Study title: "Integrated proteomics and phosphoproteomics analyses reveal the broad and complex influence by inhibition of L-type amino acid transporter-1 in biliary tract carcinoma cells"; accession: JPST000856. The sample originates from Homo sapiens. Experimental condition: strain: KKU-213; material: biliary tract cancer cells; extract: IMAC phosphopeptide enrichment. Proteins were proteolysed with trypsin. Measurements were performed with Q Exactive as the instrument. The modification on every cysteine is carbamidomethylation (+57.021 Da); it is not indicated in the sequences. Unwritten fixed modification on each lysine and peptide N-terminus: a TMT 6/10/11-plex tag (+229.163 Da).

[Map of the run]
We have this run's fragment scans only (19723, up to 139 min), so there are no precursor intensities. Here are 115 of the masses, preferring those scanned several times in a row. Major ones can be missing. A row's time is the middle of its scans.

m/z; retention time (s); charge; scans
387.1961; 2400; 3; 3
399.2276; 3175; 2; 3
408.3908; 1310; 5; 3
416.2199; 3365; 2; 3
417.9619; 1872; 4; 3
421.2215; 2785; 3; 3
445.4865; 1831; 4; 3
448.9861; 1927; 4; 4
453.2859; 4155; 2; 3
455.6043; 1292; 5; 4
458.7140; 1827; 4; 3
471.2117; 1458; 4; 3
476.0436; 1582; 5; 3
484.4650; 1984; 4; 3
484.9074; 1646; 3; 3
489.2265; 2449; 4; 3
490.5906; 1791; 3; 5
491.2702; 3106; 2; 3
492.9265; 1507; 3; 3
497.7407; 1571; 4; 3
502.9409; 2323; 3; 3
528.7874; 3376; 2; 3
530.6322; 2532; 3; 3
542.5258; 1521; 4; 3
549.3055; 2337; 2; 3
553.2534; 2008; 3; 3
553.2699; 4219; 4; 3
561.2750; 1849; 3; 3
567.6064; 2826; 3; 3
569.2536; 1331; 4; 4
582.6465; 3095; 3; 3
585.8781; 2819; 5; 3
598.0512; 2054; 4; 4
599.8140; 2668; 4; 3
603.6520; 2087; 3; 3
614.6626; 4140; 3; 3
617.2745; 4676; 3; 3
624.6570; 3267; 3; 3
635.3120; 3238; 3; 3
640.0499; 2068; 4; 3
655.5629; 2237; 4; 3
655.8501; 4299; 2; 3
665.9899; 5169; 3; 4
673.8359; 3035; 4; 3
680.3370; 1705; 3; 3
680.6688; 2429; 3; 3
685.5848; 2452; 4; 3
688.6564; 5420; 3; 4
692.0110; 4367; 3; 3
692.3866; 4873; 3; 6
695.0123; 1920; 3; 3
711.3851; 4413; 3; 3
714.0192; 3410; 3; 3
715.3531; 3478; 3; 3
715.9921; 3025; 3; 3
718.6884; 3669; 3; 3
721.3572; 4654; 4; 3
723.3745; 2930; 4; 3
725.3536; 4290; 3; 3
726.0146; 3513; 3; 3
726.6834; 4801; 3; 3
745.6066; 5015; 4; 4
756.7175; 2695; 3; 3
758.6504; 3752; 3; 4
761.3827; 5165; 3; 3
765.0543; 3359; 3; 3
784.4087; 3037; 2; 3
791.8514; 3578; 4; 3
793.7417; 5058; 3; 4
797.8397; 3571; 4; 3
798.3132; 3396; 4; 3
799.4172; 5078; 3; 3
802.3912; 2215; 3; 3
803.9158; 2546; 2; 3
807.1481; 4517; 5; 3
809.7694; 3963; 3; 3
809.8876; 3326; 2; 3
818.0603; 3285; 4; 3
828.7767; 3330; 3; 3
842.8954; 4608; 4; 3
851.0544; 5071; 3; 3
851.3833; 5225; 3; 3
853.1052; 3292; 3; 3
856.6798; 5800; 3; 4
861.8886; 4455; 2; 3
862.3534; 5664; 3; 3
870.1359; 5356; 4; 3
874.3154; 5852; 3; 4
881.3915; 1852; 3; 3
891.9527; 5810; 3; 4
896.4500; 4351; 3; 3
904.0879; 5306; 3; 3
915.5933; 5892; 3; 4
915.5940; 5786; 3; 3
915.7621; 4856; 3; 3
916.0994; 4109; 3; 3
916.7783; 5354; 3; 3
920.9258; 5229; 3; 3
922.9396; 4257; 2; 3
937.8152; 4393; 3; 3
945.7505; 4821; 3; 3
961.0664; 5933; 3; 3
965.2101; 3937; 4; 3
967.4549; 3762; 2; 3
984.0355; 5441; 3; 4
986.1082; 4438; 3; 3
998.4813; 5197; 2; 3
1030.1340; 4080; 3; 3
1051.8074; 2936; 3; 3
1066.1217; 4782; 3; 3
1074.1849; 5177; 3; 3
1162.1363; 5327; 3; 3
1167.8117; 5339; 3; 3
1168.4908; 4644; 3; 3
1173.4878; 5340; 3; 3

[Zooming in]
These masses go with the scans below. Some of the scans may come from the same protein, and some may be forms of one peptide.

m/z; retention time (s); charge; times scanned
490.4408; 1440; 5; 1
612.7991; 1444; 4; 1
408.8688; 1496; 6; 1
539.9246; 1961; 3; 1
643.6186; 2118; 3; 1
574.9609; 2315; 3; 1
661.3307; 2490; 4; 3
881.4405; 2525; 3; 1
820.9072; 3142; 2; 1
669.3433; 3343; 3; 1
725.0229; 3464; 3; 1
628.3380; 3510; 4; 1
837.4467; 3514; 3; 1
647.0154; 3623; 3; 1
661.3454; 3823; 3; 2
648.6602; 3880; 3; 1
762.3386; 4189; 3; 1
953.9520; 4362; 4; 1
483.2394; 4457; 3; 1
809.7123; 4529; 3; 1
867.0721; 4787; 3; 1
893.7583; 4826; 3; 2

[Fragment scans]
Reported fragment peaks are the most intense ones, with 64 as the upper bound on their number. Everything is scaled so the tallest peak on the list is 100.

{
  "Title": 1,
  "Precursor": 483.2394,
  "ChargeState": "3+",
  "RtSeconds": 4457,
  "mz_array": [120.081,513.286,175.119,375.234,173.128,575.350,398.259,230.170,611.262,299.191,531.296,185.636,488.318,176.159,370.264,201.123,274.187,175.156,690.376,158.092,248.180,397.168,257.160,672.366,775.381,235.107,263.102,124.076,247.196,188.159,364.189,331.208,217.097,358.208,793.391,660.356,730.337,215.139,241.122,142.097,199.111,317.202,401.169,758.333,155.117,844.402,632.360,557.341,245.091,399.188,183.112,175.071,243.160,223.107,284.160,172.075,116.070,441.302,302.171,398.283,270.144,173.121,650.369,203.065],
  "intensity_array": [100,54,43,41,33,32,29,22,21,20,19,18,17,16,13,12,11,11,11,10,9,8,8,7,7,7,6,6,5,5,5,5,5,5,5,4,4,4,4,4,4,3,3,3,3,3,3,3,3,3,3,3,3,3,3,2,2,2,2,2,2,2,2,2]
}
Interpreted peaks:
120.081: F immonium
158.092: y_1-NH3+
173.128: int. SL-CO
175.071: int. DS-CO
175.119: y_1+
183.112: int. SL-H2O
201.123: int. SL
203.065: int. DS
215.139: int. LT
230.170: cleaved tag
235.107: int. DF-CO
257.160: y_2-NH3+
263.102: int. DF
274.187: y_2+
284.160: int. SLT-H2O
302.171: int. SLT
358.208: y_3-NH3+
375.234: y_3+
397.168: b_1+
398.259: b_2-H3PO4+
488.318: y_4+
513.286: b_3-H3PO4+
557.341: y_5-H2O+
575.350: y_5+
611.262: b_3+
660.356: b_4-H3PO4+
672.366: y_6-H2O+
690.376: y_6+
730.337: a_4+
758.333: b_4+
775.381: b_5-H3PO4+
Proposed peptides: {"S[Phospho]VDFDSLTVR": 0.99}

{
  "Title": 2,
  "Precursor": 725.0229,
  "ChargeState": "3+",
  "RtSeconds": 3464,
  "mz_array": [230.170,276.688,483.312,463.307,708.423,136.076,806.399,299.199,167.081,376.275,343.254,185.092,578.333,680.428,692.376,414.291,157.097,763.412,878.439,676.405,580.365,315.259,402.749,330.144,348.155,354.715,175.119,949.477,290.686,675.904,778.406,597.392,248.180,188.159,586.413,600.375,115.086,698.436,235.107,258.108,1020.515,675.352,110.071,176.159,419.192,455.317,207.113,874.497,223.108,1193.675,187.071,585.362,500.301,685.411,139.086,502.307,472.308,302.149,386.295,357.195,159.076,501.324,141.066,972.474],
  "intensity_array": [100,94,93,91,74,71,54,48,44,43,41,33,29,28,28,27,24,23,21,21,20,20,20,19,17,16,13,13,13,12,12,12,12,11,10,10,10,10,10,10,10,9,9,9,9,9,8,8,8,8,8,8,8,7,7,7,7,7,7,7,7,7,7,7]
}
Interpreted peaks:
136.076: Y immonium
157.097: int. PS-CO
159.076: int. AD-CO
167.081: int. PS-H2O
185.092: int. PS
187.071: int. AD
207.113: int. YA-CO
230.170: cleaved tag
235.107: int. YA
258.108: int. AAD
315.259: a_1+
330.144: int. PSY-H2O
343.254: b_1+
348.155: int. PSY
376.275: y_1+
386.295: a_2+
414.291: b_2+
419.192: int. PSYA
463.307: y_2+
483.312: b_3-H3PO4+
578.333: y_3+
580.365: b_4-H3PO4+
675.352: y_4-NH3+
692.376: y_4+
708.423: b_5-H3PO4+
763.412: y_5+
778.406: a_5+
806.399: b_5+
878.439: y_6+
949.477: y_7+
972.474: b_7-H2O+
1020.515: y_8+
Proposed peptides: {"LAS[Phospho]PQPSYAADANDSK": 0.99}

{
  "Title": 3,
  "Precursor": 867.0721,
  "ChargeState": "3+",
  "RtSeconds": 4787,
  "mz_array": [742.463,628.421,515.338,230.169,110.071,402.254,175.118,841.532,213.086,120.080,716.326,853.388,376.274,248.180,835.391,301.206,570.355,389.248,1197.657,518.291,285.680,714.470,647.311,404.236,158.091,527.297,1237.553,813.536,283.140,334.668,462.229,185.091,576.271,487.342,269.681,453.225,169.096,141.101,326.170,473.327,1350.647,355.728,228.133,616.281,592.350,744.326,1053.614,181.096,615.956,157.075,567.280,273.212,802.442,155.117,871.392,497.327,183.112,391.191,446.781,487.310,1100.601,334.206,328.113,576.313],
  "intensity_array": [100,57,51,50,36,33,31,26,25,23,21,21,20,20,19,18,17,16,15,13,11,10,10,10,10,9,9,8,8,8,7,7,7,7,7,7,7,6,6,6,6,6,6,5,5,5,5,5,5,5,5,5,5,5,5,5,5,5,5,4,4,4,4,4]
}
Interpreted peaks:
110.071: H immonium
158.091: y_1-NH3+
175.118: y_1+
185.091: int. PD-CO
213.086: int. PD
228.133: int. LN
230.169: cleaved tag
273.212: a_1+
301.206: b_1+
326.170: int. PDL
391.191: y_3+
402.254: b_2+
462.229: y_4+
487.342: a_3+
497.327: b_3-H2O+
515.338: b_3+
576.271: y_5+
628.421: b_4+
647.311: y_6+
714.470: a_5+
716.326: y_7-H3PO4+
742.463: b_5+
813.536: a_6+
841.532: b_6+
853.388: y_8-H3PO4+
1053.614: b_8+
Proposed peptides: {"ATLLNVPDLSDS[Phospho]IHS[Phospho]ANASER": 0.80, "ATLLNVPDLS[Phospho]DSIHS[Phospho]ANASER": 0.15}
Localization is not certain.

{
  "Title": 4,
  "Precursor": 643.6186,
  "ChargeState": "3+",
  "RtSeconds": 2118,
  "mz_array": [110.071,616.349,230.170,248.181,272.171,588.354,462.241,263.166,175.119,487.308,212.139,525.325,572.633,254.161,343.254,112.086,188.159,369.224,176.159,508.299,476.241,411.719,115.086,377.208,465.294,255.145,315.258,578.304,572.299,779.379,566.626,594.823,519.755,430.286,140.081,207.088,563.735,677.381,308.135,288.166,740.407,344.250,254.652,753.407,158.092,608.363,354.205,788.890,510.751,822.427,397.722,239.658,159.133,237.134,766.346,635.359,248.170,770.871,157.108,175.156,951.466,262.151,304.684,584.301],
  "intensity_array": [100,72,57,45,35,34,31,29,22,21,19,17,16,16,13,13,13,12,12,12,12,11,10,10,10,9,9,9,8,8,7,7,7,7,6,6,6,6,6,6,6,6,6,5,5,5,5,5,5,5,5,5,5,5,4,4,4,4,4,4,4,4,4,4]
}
Interpreted peaks:
110.071: H immonium
112.086: R-NH3 immonium
157.108: y_1-H2O+
158.092: y_1-NH3+
175.119: y_1+
230.170: cleaved tag
254.161: y_2-H2O+
254.652: y_4-NH3++
255.145: y_2-NH3+
263.166: y_4++
272.171: y_2+
304.684: y_5-H3PO4++
315.258: a_1+
343.254: b_1+
377.208: b_5++
411.719: b_6-H3PO4++
430.286: b_2+
476.241: b_7-H3PO4++
487.308: b_3+
508.299: y_4-NH3+
519.755: b_8-H3PO4++
525.325: y_4+
588.354: a_4+
608.363: y_5-H3PO4+
616.349: b_4+
753.407: b_5+
822.427: b_6-H3PO4+
951.466: b_7-H3PO4+
Proposed peptides: {"LSGEHS[Phospho]ESST[Phospho]PRPR": 0.80, "LSGEHSES[Phospho]ST[Phospho]PRPR": 0.10, "LSGEHSESS[Phospho]T[Phospho]PRPR": 0.05}
Localization is not certain.

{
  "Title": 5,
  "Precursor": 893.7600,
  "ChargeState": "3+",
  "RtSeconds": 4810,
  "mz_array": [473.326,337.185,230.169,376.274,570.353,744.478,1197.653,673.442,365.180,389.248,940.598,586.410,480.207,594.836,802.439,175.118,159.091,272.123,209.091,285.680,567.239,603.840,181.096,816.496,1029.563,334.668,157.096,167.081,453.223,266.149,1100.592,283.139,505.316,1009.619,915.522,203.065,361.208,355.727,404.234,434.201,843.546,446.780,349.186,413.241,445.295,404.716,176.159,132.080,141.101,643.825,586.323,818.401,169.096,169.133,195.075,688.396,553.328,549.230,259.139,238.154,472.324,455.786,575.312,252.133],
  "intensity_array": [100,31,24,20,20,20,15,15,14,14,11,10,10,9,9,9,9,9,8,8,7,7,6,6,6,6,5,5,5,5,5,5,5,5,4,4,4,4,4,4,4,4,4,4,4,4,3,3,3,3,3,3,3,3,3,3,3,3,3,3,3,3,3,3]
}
Interpreted peaks:
175.118: y_1+
230.169: cleaved tag
259.139: y_2-NH3+
283.139: int. PAN
285.680: b_3-H3PO4++
334.668: b_3++
389.248: y_3+
413.241: int. LADL
453.223: b_6-H3PO4++
570.353: b_3-H3PO4+
575.312: y_5+
688.396: y_6+
802.439: y_7+
818.401: b_5-H2O+
915.522: y_8+
1029.563: y_9+
1100.592: y_10+
1197.653: y_11+
Proposed peptides: {"TRT[Phospho]PAS[Phospho]INAT[Phospho]PANINLADLTR": 0.75, "T[Phospho]RTPAS[Phospho]INAT[Phospho]PANINLADLTR": 0.25}
Localization is not certain.

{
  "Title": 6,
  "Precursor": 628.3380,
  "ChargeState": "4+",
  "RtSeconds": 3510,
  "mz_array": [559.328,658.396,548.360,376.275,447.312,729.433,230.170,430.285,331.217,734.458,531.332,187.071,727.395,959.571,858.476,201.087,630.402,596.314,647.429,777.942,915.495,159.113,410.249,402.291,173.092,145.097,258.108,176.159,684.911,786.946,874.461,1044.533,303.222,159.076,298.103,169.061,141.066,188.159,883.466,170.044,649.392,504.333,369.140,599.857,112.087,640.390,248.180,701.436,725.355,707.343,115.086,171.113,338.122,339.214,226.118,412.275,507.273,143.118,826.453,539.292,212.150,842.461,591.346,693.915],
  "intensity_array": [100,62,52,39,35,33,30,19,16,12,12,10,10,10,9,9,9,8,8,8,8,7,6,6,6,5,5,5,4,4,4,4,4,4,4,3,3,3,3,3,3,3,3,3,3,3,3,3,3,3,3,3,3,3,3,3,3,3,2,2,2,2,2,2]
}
Interpreted peaks:
112.087: R-NH3 immonium
143.118: int. VA-CO
145.097: int. TA-CO
159.076: int. EG-CO
169.061: int. EG-H2O
171.113: int. VA
173.092: int. TA
187.071: int. EG
201.087: int. AE
226.118: int. PQ
230.170: cleaved tag
258.108: int. AEG
303.222: a_1+
331.217: b_1+
338.122: int. RT[Phospho]
376.275: y_1+
402.291: a_2+
412.275: b_2-H2O+
430.285: b_2+
447.312: y_2+
531.332: a_3+
548.360: y_3+
559.328: b_3+
599.857: y_9-H3PO4++
630.402: y_4-NH3+
640.390: b_4-H2O+
647.429: y_4+
649.392: y_10-H3PO4++
658.396: b_4+
684.911: y_11-H3PO4++
701.436: a_5+
727.395: b_12-H3PO4++
729.433: b_5+
734.458: y_5+
777.942: y_13-H3PO4++
842.461: y_14-H3PO4++
858.476: b_6+
883.466: b_15-H3PO4++
915.495: b_7+
959.571: y_7+
1044.533: b_8+
Proposed peptides: {"TVEVAEGEAVRT[Phospho]PQSVTAK": 0.99}

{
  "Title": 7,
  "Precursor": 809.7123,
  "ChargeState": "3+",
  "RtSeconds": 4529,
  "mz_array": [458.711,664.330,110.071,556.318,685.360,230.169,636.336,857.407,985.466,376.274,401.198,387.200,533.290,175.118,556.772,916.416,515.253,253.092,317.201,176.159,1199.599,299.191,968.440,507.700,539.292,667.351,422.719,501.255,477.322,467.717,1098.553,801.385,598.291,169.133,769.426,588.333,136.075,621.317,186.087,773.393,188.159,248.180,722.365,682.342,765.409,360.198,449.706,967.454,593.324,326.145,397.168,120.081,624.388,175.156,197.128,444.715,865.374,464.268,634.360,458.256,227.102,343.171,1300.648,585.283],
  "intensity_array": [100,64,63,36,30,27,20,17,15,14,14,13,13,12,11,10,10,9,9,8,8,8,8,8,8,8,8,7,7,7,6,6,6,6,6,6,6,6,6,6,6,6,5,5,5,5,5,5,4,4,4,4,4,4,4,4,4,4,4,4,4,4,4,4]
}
Interpreted peaks:
110.071: H immonium
120.081: F immonium
169.133: int. PV-CO
175.118: y_1+
186.087: int. QG
197.128: int. PV
227.102: int. EP
230.169: cleaved tag
253.092: int. HD
317.201: b_1+
343.171: y_3-NH3+
360.198: y_3+
401.198: b_5-H3PO4++
458.711: b_6-H3PO4++
464.268: b_2+
507.700: b_6++
515.253: b_7-H3PO4++
533.290: b_3-H3PO4+
539.292: y_5-NH3+
556.318: y_5+
664.330: b_4-H3PO4+
667.351: y_6-H2O+
685.360: y_6+
801.385: b_5-H3PO4+
857.407: y_8+
916.416: b_6-H3PO4+
967.454: y_9-H2O+
968.440: y_9-NH3+
985.466: y_9+
1098.553: y_10+
1199.599: y_11+
1300.648: y_12+
Proposed peptides: {"SFS[Phospho]MHDLTTIQGDEPVGQR": 0.90, "S[Phospho]FSMHDLTTIQGDEPVGQR": 0.05}
Localization is not certain.

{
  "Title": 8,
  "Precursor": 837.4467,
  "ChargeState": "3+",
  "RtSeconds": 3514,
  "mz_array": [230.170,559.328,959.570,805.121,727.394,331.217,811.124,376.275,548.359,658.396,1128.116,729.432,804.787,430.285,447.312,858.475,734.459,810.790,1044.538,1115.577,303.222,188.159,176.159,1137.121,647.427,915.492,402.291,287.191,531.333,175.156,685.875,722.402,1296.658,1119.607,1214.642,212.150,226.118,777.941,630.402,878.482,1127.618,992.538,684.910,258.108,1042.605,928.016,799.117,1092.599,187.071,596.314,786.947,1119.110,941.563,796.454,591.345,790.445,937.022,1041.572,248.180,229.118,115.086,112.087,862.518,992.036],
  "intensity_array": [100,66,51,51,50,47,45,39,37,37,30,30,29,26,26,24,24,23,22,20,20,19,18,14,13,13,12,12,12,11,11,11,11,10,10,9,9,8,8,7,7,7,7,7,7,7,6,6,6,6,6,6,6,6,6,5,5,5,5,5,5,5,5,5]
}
Same neutral mass as scan 6, at another charge and at about the same time. The peaks in common include scan 6's b_7+, b_8+, y_1+, y_2+, y_3+, y_4+, y_5+ and y_7+.
Interpreted peaks:
112.087: R-NH3 immonium
187.071: int. EG
226.118: int. PQ
229.118: int. VE
230.170: cleaved tag
258.108: int. AEG
303.222: a_1+
331.217: b_1+
376.275: y_1+
402.291: a_2+
430.285: b_2+
447.312: y_2+
531.333: a_3+
548.359: y_3+
559.328: b_3+
630.402: y_4-NH3+
647.427: y_4+
658.396: b_4+
684.910: y_11-H3PO4++
685.875: b_11++
727.394: b_12-H3PO4++
729.432: b_5+
734.459: y_5+
777.941: y_13-H3PO4++
804.787: p-H3PO4+++
805.121: p-H3PO4+++ 13C
858.475: b_6+
862.518: y_6+
915.492: b_7+
941.563: y_7-H2O+
959.570: y_7+
992.036: y_17-H3PO4++
992.538: y_17-H3PO4++ 13C
1041.572: y_18-H3PO4++
1042.605: y_8-H3PO4+
1044.538: b_8+
1115.577: b_9+
1214.642: b_10+
Proposed peptides: {"TVEVAEGEAVRT[Phospho]PQSVTAK": 0.99}

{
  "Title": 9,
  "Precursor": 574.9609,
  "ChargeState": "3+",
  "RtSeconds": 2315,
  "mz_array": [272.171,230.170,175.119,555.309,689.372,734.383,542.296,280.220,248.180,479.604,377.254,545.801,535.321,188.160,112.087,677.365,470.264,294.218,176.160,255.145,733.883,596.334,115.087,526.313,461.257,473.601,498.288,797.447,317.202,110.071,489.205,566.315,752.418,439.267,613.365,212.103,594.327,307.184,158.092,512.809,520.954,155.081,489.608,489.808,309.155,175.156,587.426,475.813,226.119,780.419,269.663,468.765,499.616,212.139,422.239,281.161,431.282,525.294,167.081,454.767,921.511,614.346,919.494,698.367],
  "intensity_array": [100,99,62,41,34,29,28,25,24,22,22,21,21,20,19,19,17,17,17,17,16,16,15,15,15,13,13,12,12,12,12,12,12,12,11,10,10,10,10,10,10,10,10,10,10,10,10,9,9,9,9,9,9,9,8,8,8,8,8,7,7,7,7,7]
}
Interpreted peaks:
112.087: R-NH3 immonium
158.092: y_1-NH3+
175.119: y_1+
212.103: int. GGP
230.170: cleaved tag
255.145: y_2-NH3+
272.171: y_2+
468.765: b_8++
498.288: b_4+
542.296: p-H3PO4+++
545.801: b_10++
555.309: b_5+
594.327: b_11++
677.365: b_13-H3PO4++
689.372: y_7-H3PO4+
780.419: b_7+
919.494: b_8-NH3+
Proposed peptides: {"PGGGGPQRPGPPS[Phospho]PR": 0.99}

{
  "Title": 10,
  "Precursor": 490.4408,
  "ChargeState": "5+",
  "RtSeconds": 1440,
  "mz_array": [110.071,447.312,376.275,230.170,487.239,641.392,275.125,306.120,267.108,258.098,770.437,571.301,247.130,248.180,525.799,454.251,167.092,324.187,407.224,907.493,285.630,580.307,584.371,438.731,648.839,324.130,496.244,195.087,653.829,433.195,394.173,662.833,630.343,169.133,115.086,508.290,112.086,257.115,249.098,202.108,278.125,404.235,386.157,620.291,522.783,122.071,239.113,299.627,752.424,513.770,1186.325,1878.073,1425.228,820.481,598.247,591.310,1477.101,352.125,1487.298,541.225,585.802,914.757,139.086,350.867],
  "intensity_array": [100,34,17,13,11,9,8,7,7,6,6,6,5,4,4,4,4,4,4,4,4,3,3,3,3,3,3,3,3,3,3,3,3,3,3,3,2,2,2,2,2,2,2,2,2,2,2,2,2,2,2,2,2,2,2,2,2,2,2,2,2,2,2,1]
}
Interpreted peaks:
110.071: H immonium
112.086: R-NH3 immonium
167.092: int. GH-CO
195.087: int. GH
230.170: cleaved tag
239.113: int. HE-CO
247.130: int. HH-CO
249.098: int. HE-H2O
267.108: int. HE
275.125: int. HH
306.120: int. HEG-H2O
324.130: int. HEG
324.187: b_4++
376.275: y_1+
404.235: b_2+
447.312: y_2+
454.251: y_6++
487.239: b_7-H3PO4++
513.770: y_7-H2O++
522.783: y_7++
541.225: int. HHHE
584.371: y_3+
591.310: y_8++
630.343: b_4-NH3+
641.392: y_4+
653.829: b_10-H3PO4++
752.424: y_5-H2O+
770.437: y_5+
907.493: y_6+
Proposed peptides: {"SSSRPCS[Phospho]PVHHHEGHAK": 0.98}

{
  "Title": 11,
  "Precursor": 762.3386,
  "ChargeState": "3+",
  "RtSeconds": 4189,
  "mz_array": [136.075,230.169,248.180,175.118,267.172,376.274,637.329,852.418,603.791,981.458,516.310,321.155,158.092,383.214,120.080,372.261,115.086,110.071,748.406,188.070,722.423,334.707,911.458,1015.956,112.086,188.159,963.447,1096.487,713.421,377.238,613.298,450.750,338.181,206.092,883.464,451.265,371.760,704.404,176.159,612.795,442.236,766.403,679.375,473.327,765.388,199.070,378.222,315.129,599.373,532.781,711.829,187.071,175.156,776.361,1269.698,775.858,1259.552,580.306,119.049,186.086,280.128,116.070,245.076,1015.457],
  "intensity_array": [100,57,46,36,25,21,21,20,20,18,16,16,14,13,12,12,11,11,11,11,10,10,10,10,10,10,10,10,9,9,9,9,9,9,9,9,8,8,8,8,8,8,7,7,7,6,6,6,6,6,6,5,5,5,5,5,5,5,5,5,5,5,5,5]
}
Interpreted peaks:
112.086: R-NH3 immonium
120.080: F immonium
136.075: Y immonium
158.092: y_1-NH3+
175.118: y_1+
186.086: int. QG
187.071: int. GE
230.169: cleaved tag
245.076: int. DE
267.172: b_2++
315.129: int. QGE
321.155: y_2-NH3+
338.181: y_2+
377.238: b_1+
383.214: b_4-H3PO4++
451.265: y_3+
516.310: b_2-NH3+
580.306: y_4+
603.791: b_7-H3PO4++
637.329: y_5+
679.375: b_3-NH3+
711.829: b_9-H3PO4++
765.388: y_6+
775.858: b_10-H3PO4++
776.361: b_10-H3PO4++ 13C
852.418: y_7+
963.447: y_8-H2O+
981.458: y_8+
1096.487: y_9+
1259.552: y_10+
Proposed peptides: {"FRYS[Phospho]YYDESQGEIYR": 0.99}

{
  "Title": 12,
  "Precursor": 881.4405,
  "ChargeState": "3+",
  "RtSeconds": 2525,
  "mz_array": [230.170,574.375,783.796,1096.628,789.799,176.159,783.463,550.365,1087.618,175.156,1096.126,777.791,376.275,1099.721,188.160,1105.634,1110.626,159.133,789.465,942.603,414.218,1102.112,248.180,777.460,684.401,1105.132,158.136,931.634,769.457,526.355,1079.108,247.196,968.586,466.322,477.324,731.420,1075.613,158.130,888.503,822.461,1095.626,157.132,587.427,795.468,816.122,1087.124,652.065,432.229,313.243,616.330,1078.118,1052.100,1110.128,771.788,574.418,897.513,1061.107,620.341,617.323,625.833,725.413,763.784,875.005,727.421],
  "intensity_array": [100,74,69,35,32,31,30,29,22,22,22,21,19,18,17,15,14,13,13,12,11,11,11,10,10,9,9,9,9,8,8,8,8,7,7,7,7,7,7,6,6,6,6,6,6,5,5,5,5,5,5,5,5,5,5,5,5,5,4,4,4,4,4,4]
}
Interpreted peaks:
230.170: cleaved tag
376.275: y_1+
414.218: b_2-H2O+
432.229: b_2+
466.322: y_4++
477.324: y_2+
526.355: int. PAK
550.365: y_6++
574.375: y_3+
763.784: b_10-NH3++
931.634: y_4+
1099.721: y_6+
Proposed peptides: {"SDRRS[Phospho]VAS[Phospho]S[Phospho]QPAKPTK": 0.45, "S[Phospho]DRRS[Phospho]VAS[Phospho]SQPAKPTK": 0.10, "S[Phospho]DRRS[Phospho]VASS[Phospho]QPAKPTK": 0.10, "S[Phospho]DRRSVAS[Phospho]S[Phospho]QPAKPTK": 0.10}
Localization is not certain.

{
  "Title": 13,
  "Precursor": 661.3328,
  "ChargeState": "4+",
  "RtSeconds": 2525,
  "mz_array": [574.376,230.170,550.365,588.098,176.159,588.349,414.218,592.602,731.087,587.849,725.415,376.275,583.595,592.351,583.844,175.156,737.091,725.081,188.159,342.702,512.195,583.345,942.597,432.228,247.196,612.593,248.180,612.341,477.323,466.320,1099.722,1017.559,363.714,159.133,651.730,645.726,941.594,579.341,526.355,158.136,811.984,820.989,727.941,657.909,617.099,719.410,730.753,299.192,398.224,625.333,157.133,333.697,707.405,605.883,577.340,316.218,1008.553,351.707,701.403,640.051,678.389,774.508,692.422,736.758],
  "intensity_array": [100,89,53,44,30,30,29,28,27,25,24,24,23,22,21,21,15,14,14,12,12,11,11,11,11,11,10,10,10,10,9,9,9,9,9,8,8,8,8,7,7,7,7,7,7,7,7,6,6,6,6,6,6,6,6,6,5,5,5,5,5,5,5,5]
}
Interpreted peaks:
230.170: cleaved tag
363.714: b_4-H3PO4++
376.275: y_1+
414.218: b_2-H3PO4+
466.320: y_4++
477.323: y_2+
512.195: b_2+
526.355: int. PAK
550.365: y_6++
574.376: y_3+
605.883: y_7-NH3++
657.909: y_8++
692.422: y_9-H3PO4++
727.941: y_10-H3PO4++
1099.722: y_6+
Proposed peptides: {"S[Phospho]DRRS[Phospho]VAS[Phospho]SQPAKPTK": 0.80, "S[Phospho]DRRS[Phospho]VASS[Phospho]QPAKPTK": 0.15}
Localization is not certain.

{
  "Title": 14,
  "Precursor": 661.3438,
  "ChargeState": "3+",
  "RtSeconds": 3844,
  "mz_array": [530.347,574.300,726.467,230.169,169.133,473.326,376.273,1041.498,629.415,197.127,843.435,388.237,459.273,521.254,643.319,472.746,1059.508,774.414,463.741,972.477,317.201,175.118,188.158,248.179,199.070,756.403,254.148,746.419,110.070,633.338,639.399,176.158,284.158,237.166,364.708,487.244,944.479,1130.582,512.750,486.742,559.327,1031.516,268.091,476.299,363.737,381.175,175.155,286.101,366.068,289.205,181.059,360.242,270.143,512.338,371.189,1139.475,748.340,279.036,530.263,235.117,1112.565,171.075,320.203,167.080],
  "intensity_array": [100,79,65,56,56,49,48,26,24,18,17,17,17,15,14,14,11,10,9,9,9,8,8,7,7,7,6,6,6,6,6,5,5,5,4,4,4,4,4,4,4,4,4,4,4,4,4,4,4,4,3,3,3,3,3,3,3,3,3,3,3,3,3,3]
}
Interpreted peaks:
169.133: int. VP-CO
197.127: int. VP
230.169: cleaved tag
237.166: y_2++
254.148: int. PVG
284.158: int. SVP
289.205: a_1+
317.201: b_1+
360.242: a_2+
363.737: y_5++
376.273: y_1+
388.237: b_2+
459.273: b_3+
473.326: y_2+
512.338: y_3-H2O+
530.347: y_3+
574.300: b_4+
629.415: y_4+
643.319: b_5-H2O+
726.467: y_5+
746.419: a_6+
756.403: b_6-H2O+
774.414: b_6+
843.435: b_7-H3PO4+
972.477: b_8-H3PO4+
1059.508: b_9-H3PO4+
1139.475: b_9-H2O+
Proposed peptides: {"SAADSIS[Phospho]ESVPVGPK": 0.90, "SAADS[Phospho]ISESVPVGPK": 0.05}
Localization is not certain.

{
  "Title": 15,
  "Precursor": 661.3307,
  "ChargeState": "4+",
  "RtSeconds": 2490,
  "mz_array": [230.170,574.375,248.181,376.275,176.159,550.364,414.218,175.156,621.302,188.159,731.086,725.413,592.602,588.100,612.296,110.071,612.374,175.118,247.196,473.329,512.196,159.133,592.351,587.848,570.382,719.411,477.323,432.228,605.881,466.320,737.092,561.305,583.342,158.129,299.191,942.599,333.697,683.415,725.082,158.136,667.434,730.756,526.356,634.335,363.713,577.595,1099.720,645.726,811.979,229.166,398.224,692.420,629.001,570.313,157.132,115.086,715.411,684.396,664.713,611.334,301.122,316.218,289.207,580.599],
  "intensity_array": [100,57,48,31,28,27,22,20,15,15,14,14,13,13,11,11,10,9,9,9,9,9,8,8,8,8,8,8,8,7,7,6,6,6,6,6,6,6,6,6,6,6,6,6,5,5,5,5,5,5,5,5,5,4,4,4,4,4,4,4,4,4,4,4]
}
Interpreted peaks:
230.170: cleaved tag
363.713: b_4-H3PO4++
376.275: y_1+
414.218: b_2-H3PO4+
466.320: y_4++
477.323: y_2+
512.196: b_2+
526.356: int. PAK
550.364: y_6++
570.313: b_3-H3PO4+
574.375: y_3+
605.881: y_7-NH3++
692.420: y_9-H3PO4++
1099.720: y_6+
Proposed peptides: {"S[Phospho]DRRS[Phospho]VAS[Phospho]SQPAKPTK": 0.45, "S[Phospho]DRRS[Phospho]VASS[Phospho]QPAKPTK": 0.45, "S[Phospho]DRRSVAS[Phospho]S[Phospho]QPAKPTK": 0.05}
Localization is not certain.

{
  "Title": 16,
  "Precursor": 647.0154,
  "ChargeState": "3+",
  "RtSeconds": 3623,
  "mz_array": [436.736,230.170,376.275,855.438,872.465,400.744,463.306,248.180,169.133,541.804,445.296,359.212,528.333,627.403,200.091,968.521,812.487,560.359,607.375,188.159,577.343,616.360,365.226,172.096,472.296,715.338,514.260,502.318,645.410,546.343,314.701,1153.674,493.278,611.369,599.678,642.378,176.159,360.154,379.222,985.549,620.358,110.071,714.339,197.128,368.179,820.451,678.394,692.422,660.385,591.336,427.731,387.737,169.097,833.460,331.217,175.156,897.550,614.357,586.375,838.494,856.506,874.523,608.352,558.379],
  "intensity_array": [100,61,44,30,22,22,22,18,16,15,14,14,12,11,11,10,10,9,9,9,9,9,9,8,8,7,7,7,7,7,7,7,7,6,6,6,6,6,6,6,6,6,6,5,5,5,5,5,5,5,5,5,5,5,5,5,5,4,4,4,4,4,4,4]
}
Interpreted peaks:
169.133: int. PV-CO
197.128: int. PV
230.170: cleaved tag
314.701: b_3++
331.217: a_1+
359.212: b_1+
376.275: y_1+
379.222: b_4++
427.731: b_5-H2O++
436.736: b_5++
445.296: y_2-H2O+
463.306: y_2+
472.296: b_2+
493.278: b_6++
514.260: int. IRED
541.804: b_7++
546.343: y_3-H3PO4+
591.336: b_8++
611.369: b_3-NH3+
614.357: p-H3PO4+++
660.385: y_4-H3PO4+
855.438: b_5-NH3+
856.506: y_6-H3PO4+
872.465: b_5+
968.521: b_6-NH3+
985.549: b_6+
Proposed peptides: {"EIREDLPVNT[Phospho]SK": 0.85, "EIREDLPVNTS[Phospho]K": 0.15}
Localization is not certain.

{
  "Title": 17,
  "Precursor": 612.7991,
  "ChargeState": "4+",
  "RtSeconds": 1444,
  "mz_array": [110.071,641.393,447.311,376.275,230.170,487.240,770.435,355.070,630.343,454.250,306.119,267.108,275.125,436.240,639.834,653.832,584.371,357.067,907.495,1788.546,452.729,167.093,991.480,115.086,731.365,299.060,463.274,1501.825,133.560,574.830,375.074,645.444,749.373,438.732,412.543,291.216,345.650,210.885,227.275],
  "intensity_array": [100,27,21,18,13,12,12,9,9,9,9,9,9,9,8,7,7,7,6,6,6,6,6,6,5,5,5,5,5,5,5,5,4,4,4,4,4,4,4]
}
Same neutral mass as scan 10, at another charge and at about the same time. Recurring here: that scan's y_1+, y_2+, y_3+, y_4+, y_5+, y_6+ and y_6++.
Interpreted peaks:
110.071: H immonium
230.170: cleaved tag
267.108: int. HE
275.125: int. HH
376.275: y_1+
447.311: y_2+
452.729: b_6++
454.250: y_6++
463.274: a_3+
487.240: b_7-H3PO4++
584.371: y_3+
630.343: b_4-NH3+
641.393: y_4+
653.832: b_10-H3PO4++
770.435: y_5+
907.495: y_6+
Proposed peptides: {"SSSRPCS[Phospho]PVHHHEGHAK": 0.98}

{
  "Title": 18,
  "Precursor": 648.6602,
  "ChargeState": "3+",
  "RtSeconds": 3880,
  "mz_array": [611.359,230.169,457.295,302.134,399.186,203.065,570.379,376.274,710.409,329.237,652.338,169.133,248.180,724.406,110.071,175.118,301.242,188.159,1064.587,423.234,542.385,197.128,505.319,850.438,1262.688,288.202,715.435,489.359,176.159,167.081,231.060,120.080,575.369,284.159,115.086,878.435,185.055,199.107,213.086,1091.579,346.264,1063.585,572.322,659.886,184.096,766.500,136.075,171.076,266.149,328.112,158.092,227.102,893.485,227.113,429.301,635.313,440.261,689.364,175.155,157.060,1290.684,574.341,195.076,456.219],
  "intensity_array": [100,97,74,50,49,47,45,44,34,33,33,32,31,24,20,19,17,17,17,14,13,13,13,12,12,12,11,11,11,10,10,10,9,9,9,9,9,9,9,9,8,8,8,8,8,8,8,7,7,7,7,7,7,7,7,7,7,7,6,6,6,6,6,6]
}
Interpreted peaks:
169.133: int. PV-CO
197.128: int. PV
199.107: int. PE-CO
203.065: y_2-H3PO4+
213.086: int. PD
227.102: int. PE
230.169: cleaved tag
266.149: int. PVS-H2O
284.159: int. PVS
301.242: a_1+
302.134: y_3-H3PO4+
329.237: b_1+
399.186: y_4-H3PO4+
429.301: a_2+
440.261: int. PVSR
456.219: int. SRPD
457.295: b_2+
505.319: b_7++
542.385: a_3+
570.379: b_3+
611.359: b_9++
652.338: int. PVSRPD
659.886: b_10++
724.406: b_11++
766.500: b_5+
Proposed peptides: {"VQIPVSRPDPEPVS[Phospho]D": 0.99}

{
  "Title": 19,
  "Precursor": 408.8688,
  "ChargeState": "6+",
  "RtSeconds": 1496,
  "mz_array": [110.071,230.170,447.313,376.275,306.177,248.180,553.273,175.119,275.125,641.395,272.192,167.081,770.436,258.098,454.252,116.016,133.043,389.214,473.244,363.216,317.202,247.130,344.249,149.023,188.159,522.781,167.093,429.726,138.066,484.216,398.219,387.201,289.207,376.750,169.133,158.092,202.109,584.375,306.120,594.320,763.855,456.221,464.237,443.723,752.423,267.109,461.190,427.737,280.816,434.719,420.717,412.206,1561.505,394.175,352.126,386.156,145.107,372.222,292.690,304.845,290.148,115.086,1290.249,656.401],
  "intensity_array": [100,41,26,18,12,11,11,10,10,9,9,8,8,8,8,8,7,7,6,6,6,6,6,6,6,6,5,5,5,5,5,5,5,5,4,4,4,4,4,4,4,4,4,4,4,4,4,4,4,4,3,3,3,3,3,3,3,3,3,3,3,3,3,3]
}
Interpreted peaks:
110.071: H immonium
133.043: C(cam) immonium
230.170: cleaved tag
289.207: a_1+
292.690: y_3++
317.202: b_1+
376.275: y_1+
443.723: b_6-H3PO4++
447.313: y_2+
454.252: y_6++
461.190: int. HHEG
522.781: y_7++
584.375: y_3+
641.395: y_4+
752.423: y_5-H2O+
770.436: y_5+
Proposed peptides: {"SSS[Phospho]RPCSPVHHHEGHAK": 0.35, "SS[Phospho]SRPCSPVHHHEGHAK": 0.30, "SSSRPCS[Phospho]PVHHHEGHAK": 0.30}
Localization is not certain.

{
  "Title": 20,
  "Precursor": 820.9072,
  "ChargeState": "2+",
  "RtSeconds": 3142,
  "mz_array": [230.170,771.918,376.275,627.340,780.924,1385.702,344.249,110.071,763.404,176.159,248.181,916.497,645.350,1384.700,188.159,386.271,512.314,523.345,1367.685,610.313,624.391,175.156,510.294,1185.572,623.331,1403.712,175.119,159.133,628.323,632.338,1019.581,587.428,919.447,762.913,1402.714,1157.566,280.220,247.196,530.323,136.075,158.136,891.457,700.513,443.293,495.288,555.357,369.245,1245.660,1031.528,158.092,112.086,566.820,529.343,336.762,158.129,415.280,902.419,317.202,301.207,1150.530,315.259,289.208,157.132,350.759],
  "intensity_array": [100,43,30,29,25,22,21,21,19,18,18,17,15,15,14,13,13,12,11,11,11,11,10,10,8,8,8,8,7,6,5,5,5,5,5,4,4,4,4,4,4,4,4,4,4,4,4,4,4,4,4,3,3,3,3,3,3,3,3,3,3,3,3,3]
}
Interpreted peaks:
112.086: R-NH3 immonium
136.075: Y immonium
230.170: cleaved tag
376.275: y_1+
386.271: b_1+
443.293: b_2+
512.314: b_3-H3PO4+
523.345: y_2+
624.391: y_3+
627.340: b_4-H3PO4+
771.918: p-H3PO4++
916.497: y_5+
919.447: b_6-H3PO4+
1031.528: y_6+
1157.566: y_8-H3PO4+
Proposed peptides: {"RGS[Phospho]DYETFK": 0.95}

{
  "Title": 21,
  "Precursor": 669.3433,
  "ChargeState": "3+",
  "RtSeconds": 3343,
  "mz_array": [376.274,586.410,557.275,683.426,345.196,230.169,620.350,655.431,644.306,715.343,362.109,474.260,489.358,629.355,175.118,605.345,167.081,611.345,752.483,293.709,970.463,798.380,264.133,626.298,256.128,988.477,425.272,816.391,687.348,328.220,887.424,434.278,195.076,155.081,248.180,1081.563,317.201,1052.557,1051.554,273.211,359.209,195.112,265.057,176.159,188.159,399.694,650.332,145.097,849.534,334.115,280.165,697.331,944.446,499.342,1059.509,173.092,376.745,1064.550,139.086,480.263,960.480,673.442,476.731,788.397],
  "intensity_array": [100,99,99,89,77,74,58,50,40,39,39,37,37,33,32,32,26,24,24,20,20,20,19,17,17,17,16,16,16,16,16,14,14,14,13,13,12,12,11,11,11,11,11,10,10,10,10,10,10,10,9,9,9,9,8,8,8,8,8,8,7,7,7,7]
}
Interpreted peaks:
175.118: y_1+
230.169: cleaved tag
399.694: y_6++
476.731: y_8-H2O++
697.331: y_5+
752.483: b_5-H3PO4+
798.380: y_6+
970.463: y_8+
Proposed peptides: {"NILS[Phospho]LSVTATLT[Phospho]IDR": 0.35, "NILS[Phospho]LSVTAT[Phospho]LTIDR": 0.05}
Localization is not certain.

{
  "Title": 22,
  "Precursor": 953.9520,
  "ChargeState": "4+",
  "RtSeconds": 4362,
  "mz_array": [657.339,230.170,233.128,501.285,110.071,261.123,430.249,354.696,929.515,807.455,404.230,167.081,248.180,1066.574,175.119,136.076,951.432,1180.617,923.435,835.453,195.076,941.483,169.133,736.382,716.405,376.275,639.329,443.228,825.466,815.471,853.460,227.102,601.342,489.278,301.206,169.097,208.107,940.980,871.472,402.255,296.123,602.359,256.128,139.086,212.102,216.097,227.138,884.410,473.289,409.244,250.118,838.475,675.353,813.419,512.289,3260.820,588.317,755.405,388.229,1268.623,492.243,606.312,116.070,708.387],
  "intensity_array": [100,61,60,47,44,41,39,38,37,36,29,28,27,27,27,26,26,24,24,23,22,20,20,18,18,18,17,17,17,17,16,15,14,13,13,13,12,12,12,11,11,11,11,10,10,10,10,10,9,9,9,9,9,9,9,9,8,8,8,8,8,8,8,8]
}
Interpreted peaks:
110.071: H immonium
136.076: Y immonium
169.097: int. PA
175.119: y_1+
212.102: int. NP
216.097: int. TN
227.102: int. PE
230.170: cleaved tag
233.128: int. PY-CO
256.128: int. PAS
261.123: int. PY
301.206: b_1+
388.229: y_3+
402.255: a_2+
430.249: b_2+
473.289: a_3+
489.278: y_4+
501.285: b_3+
588.317: b_4+
602.359: y_5+
657.339: b_5-H3PO4+
716.405: y_6+
813.419: y_15++
815.471: y_7+
853.460: b_7-H3PO4+
923.435: a_7+
929.515: y_8+
940.980: y_18++
941.483: y_18++ 13C
951.432: b_7+
1066.574: y_9+
1180.617: y_10+
Proposed peptides: {"AEASS[Phospho]PVPYLS[Phospho]PETNPASSTSAVNHNVNLTNVR": 0.70, "AEASS[Phospho]PVPY[Phospho]LSPETNPASSTSAVNHNVNLTNVR": 0.15, "AEASS[Phospho]PVPYLSPET[Phospho]NPASSTSAVNHNVNLTNVR": 0.10}
Localization is not certain.

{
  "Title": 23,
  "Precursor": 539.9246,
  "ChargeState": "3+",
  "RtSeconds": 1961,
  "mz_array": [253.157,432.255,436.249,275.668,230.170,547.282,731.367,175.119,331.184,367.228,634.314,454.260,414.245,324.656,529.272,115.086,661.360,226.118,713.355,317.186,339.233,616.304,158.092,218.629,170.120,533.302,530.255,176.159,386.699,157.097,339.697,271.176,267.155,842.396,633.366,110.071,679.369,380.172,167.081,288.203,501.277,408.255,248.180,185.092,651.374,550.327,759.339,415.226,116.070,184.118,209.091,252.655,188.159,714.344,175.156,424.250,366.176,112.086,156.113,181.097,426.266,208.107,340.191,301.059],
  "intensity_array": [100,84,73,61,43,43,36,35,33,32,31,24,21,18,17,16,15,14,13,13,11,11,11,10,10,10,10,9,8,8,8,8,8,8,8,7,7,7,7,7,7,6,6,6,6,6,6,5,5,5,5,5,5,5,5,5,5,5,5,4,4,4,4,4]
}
Interpreted peaks:
110.071: H immonium
112.086: R-NH3 immonium
157.097: int. SP-CO
158.092: y_1-NH3+
167.081: int. SP-H2O
175.119: y_1+
184.118: b_1++
185.092: int. SP
218.629: b_2-H2O++
226.118: int. PQ
230.170: cleaved tag
267.155: b_3-H2O++
271.176: y_2-NH3+
288.203: y_2+
331.184: b_4-H2O++
339.233: a_1+
340.191: b_4++
367.228: b_1+
414.245: y_4-H2O+
415.226: y_4-NH3+
426.266: a_2+
432.255: y_4+
436.249: b_2-H2O+
454.260: b_2+
529.272: y_5-H2O+
530.255: y_5-NH3+
533.302: b_3-H2O+
547.282: y_5+
616.304: y_6-H3PO4+
651.374: a_4+
661.360: b_4-H2O+
679.369: b_4+
713.355: y_7-H3PO4+
Proposed peptides: {"HSPQQPS[Phospho]N[Deamidated]GSLR": 0.65}

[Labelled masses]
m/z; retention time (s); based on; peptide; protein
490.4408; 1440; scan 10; SSSRPCS[Phospho]PVHHHEGHAK; USP20
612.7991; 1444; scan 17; SSSRPCS[Phospho]PVHHHEGHAK; USP20
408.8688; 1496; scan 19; SSS[Phospho]RPCSPVHHHEGHAK (site uncertain); USP20
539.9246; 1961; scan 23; HSPQQPS[Phospho]N[Deamidated]GSLR (uncertain); TJP1, if the peptide is right
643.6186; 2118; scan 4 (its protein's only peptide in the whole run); LSGEHS[Phospho]ESST[Phospho]PRPR (site uncertain); POGZ (rests on one peptide)
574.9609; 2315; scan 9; PGGGGPQRPGPPS[Phospho]PR; TAF4
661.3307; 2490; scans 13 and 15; S[Phospho]DRRS[Phospho]VAS[Phospho]SQPAKPTK (site uncertain); TJP1
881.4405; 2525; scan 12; SDRRS[Phospho]VAS[Phospho]S[Phospho]QPAKPTK (only a guess); TJP1, if the peptide is right
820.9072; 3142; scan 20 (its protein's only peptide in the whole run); RGS[Phospho]DYETFK; RETSAT (rests on one peptide)
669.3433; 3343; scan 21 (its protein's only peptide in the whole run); NILS[Phospho]LSVTATLT[Phospho]IDR (only a guess); CATSPERE, if the peptide is right (rests on one peptide)
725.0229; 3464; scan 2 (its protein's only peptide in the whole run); LAS[Phospho]PQPSYAADANDSK; AHDC1 (rests on one peptide)
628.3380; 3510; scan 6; TVEVAEGEAVRT[Phospho]PQSVTAK; MTDH
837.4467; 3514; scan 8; TVEVAEGEAVRT[Phospho]PQSVTAK; MTDH
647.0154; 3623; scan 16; EIREDLPVNT[Phospho]SK (site uncertain); MTDH
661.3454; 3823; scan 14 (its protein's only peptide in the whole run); SAADSIS[Phospho]ESVPVGPK (site uncertain); USP5 (rests on one peptide)
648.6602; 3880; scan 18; VQIPVSRPDPEPVS[Phospho]D; TJP1
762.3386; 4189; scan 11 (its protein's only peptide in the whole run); FRYS[Phospho]YYDESQGEIYR; MEMO1 (rests on one peptide)
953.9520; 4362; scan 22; AEASS[Phospho]PVPYLS[Phospho]PETNPASSTSAVNHNVNLTNVR (site uncertain); TJP1
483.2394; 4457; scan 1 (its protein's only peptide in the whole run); S[Phospho]VDFDSLTVR; CD2AP (rests on one peptide)
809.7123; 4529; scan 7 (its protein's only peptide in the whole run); SFS[Phospho]MHDLTTIQGDEPVGQR (site uncertain); REEP3 (rests on one peptide)
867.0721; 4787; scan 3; ATLLNVPDLSDS[Phospho]IHS[Phospho]ANASER (site uncertain); TJP1
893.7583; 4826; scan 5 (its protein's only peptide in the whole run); TRT[Phospho]PAS[Phospho]INAT[Phospho]PANINLADLTR (site uncertain); SUPT6H (rests on one peptide)

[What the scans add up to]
- Scans 3, 13, 15, 18 and 22: 4 peptides of Tight junction protein 1 (TJP1, Q07157). These scans cover residues 112-126, 171-186, 266-286 and 923-955 of its 1748 residues. Scans 12 and 23 may belong here too.
- Scans 6, 8 and 16: 2 peptides of Protein LYRIC (MTDH, Q86UE4). These scans cover residues 132-150 and 468-479 of its 582 residues.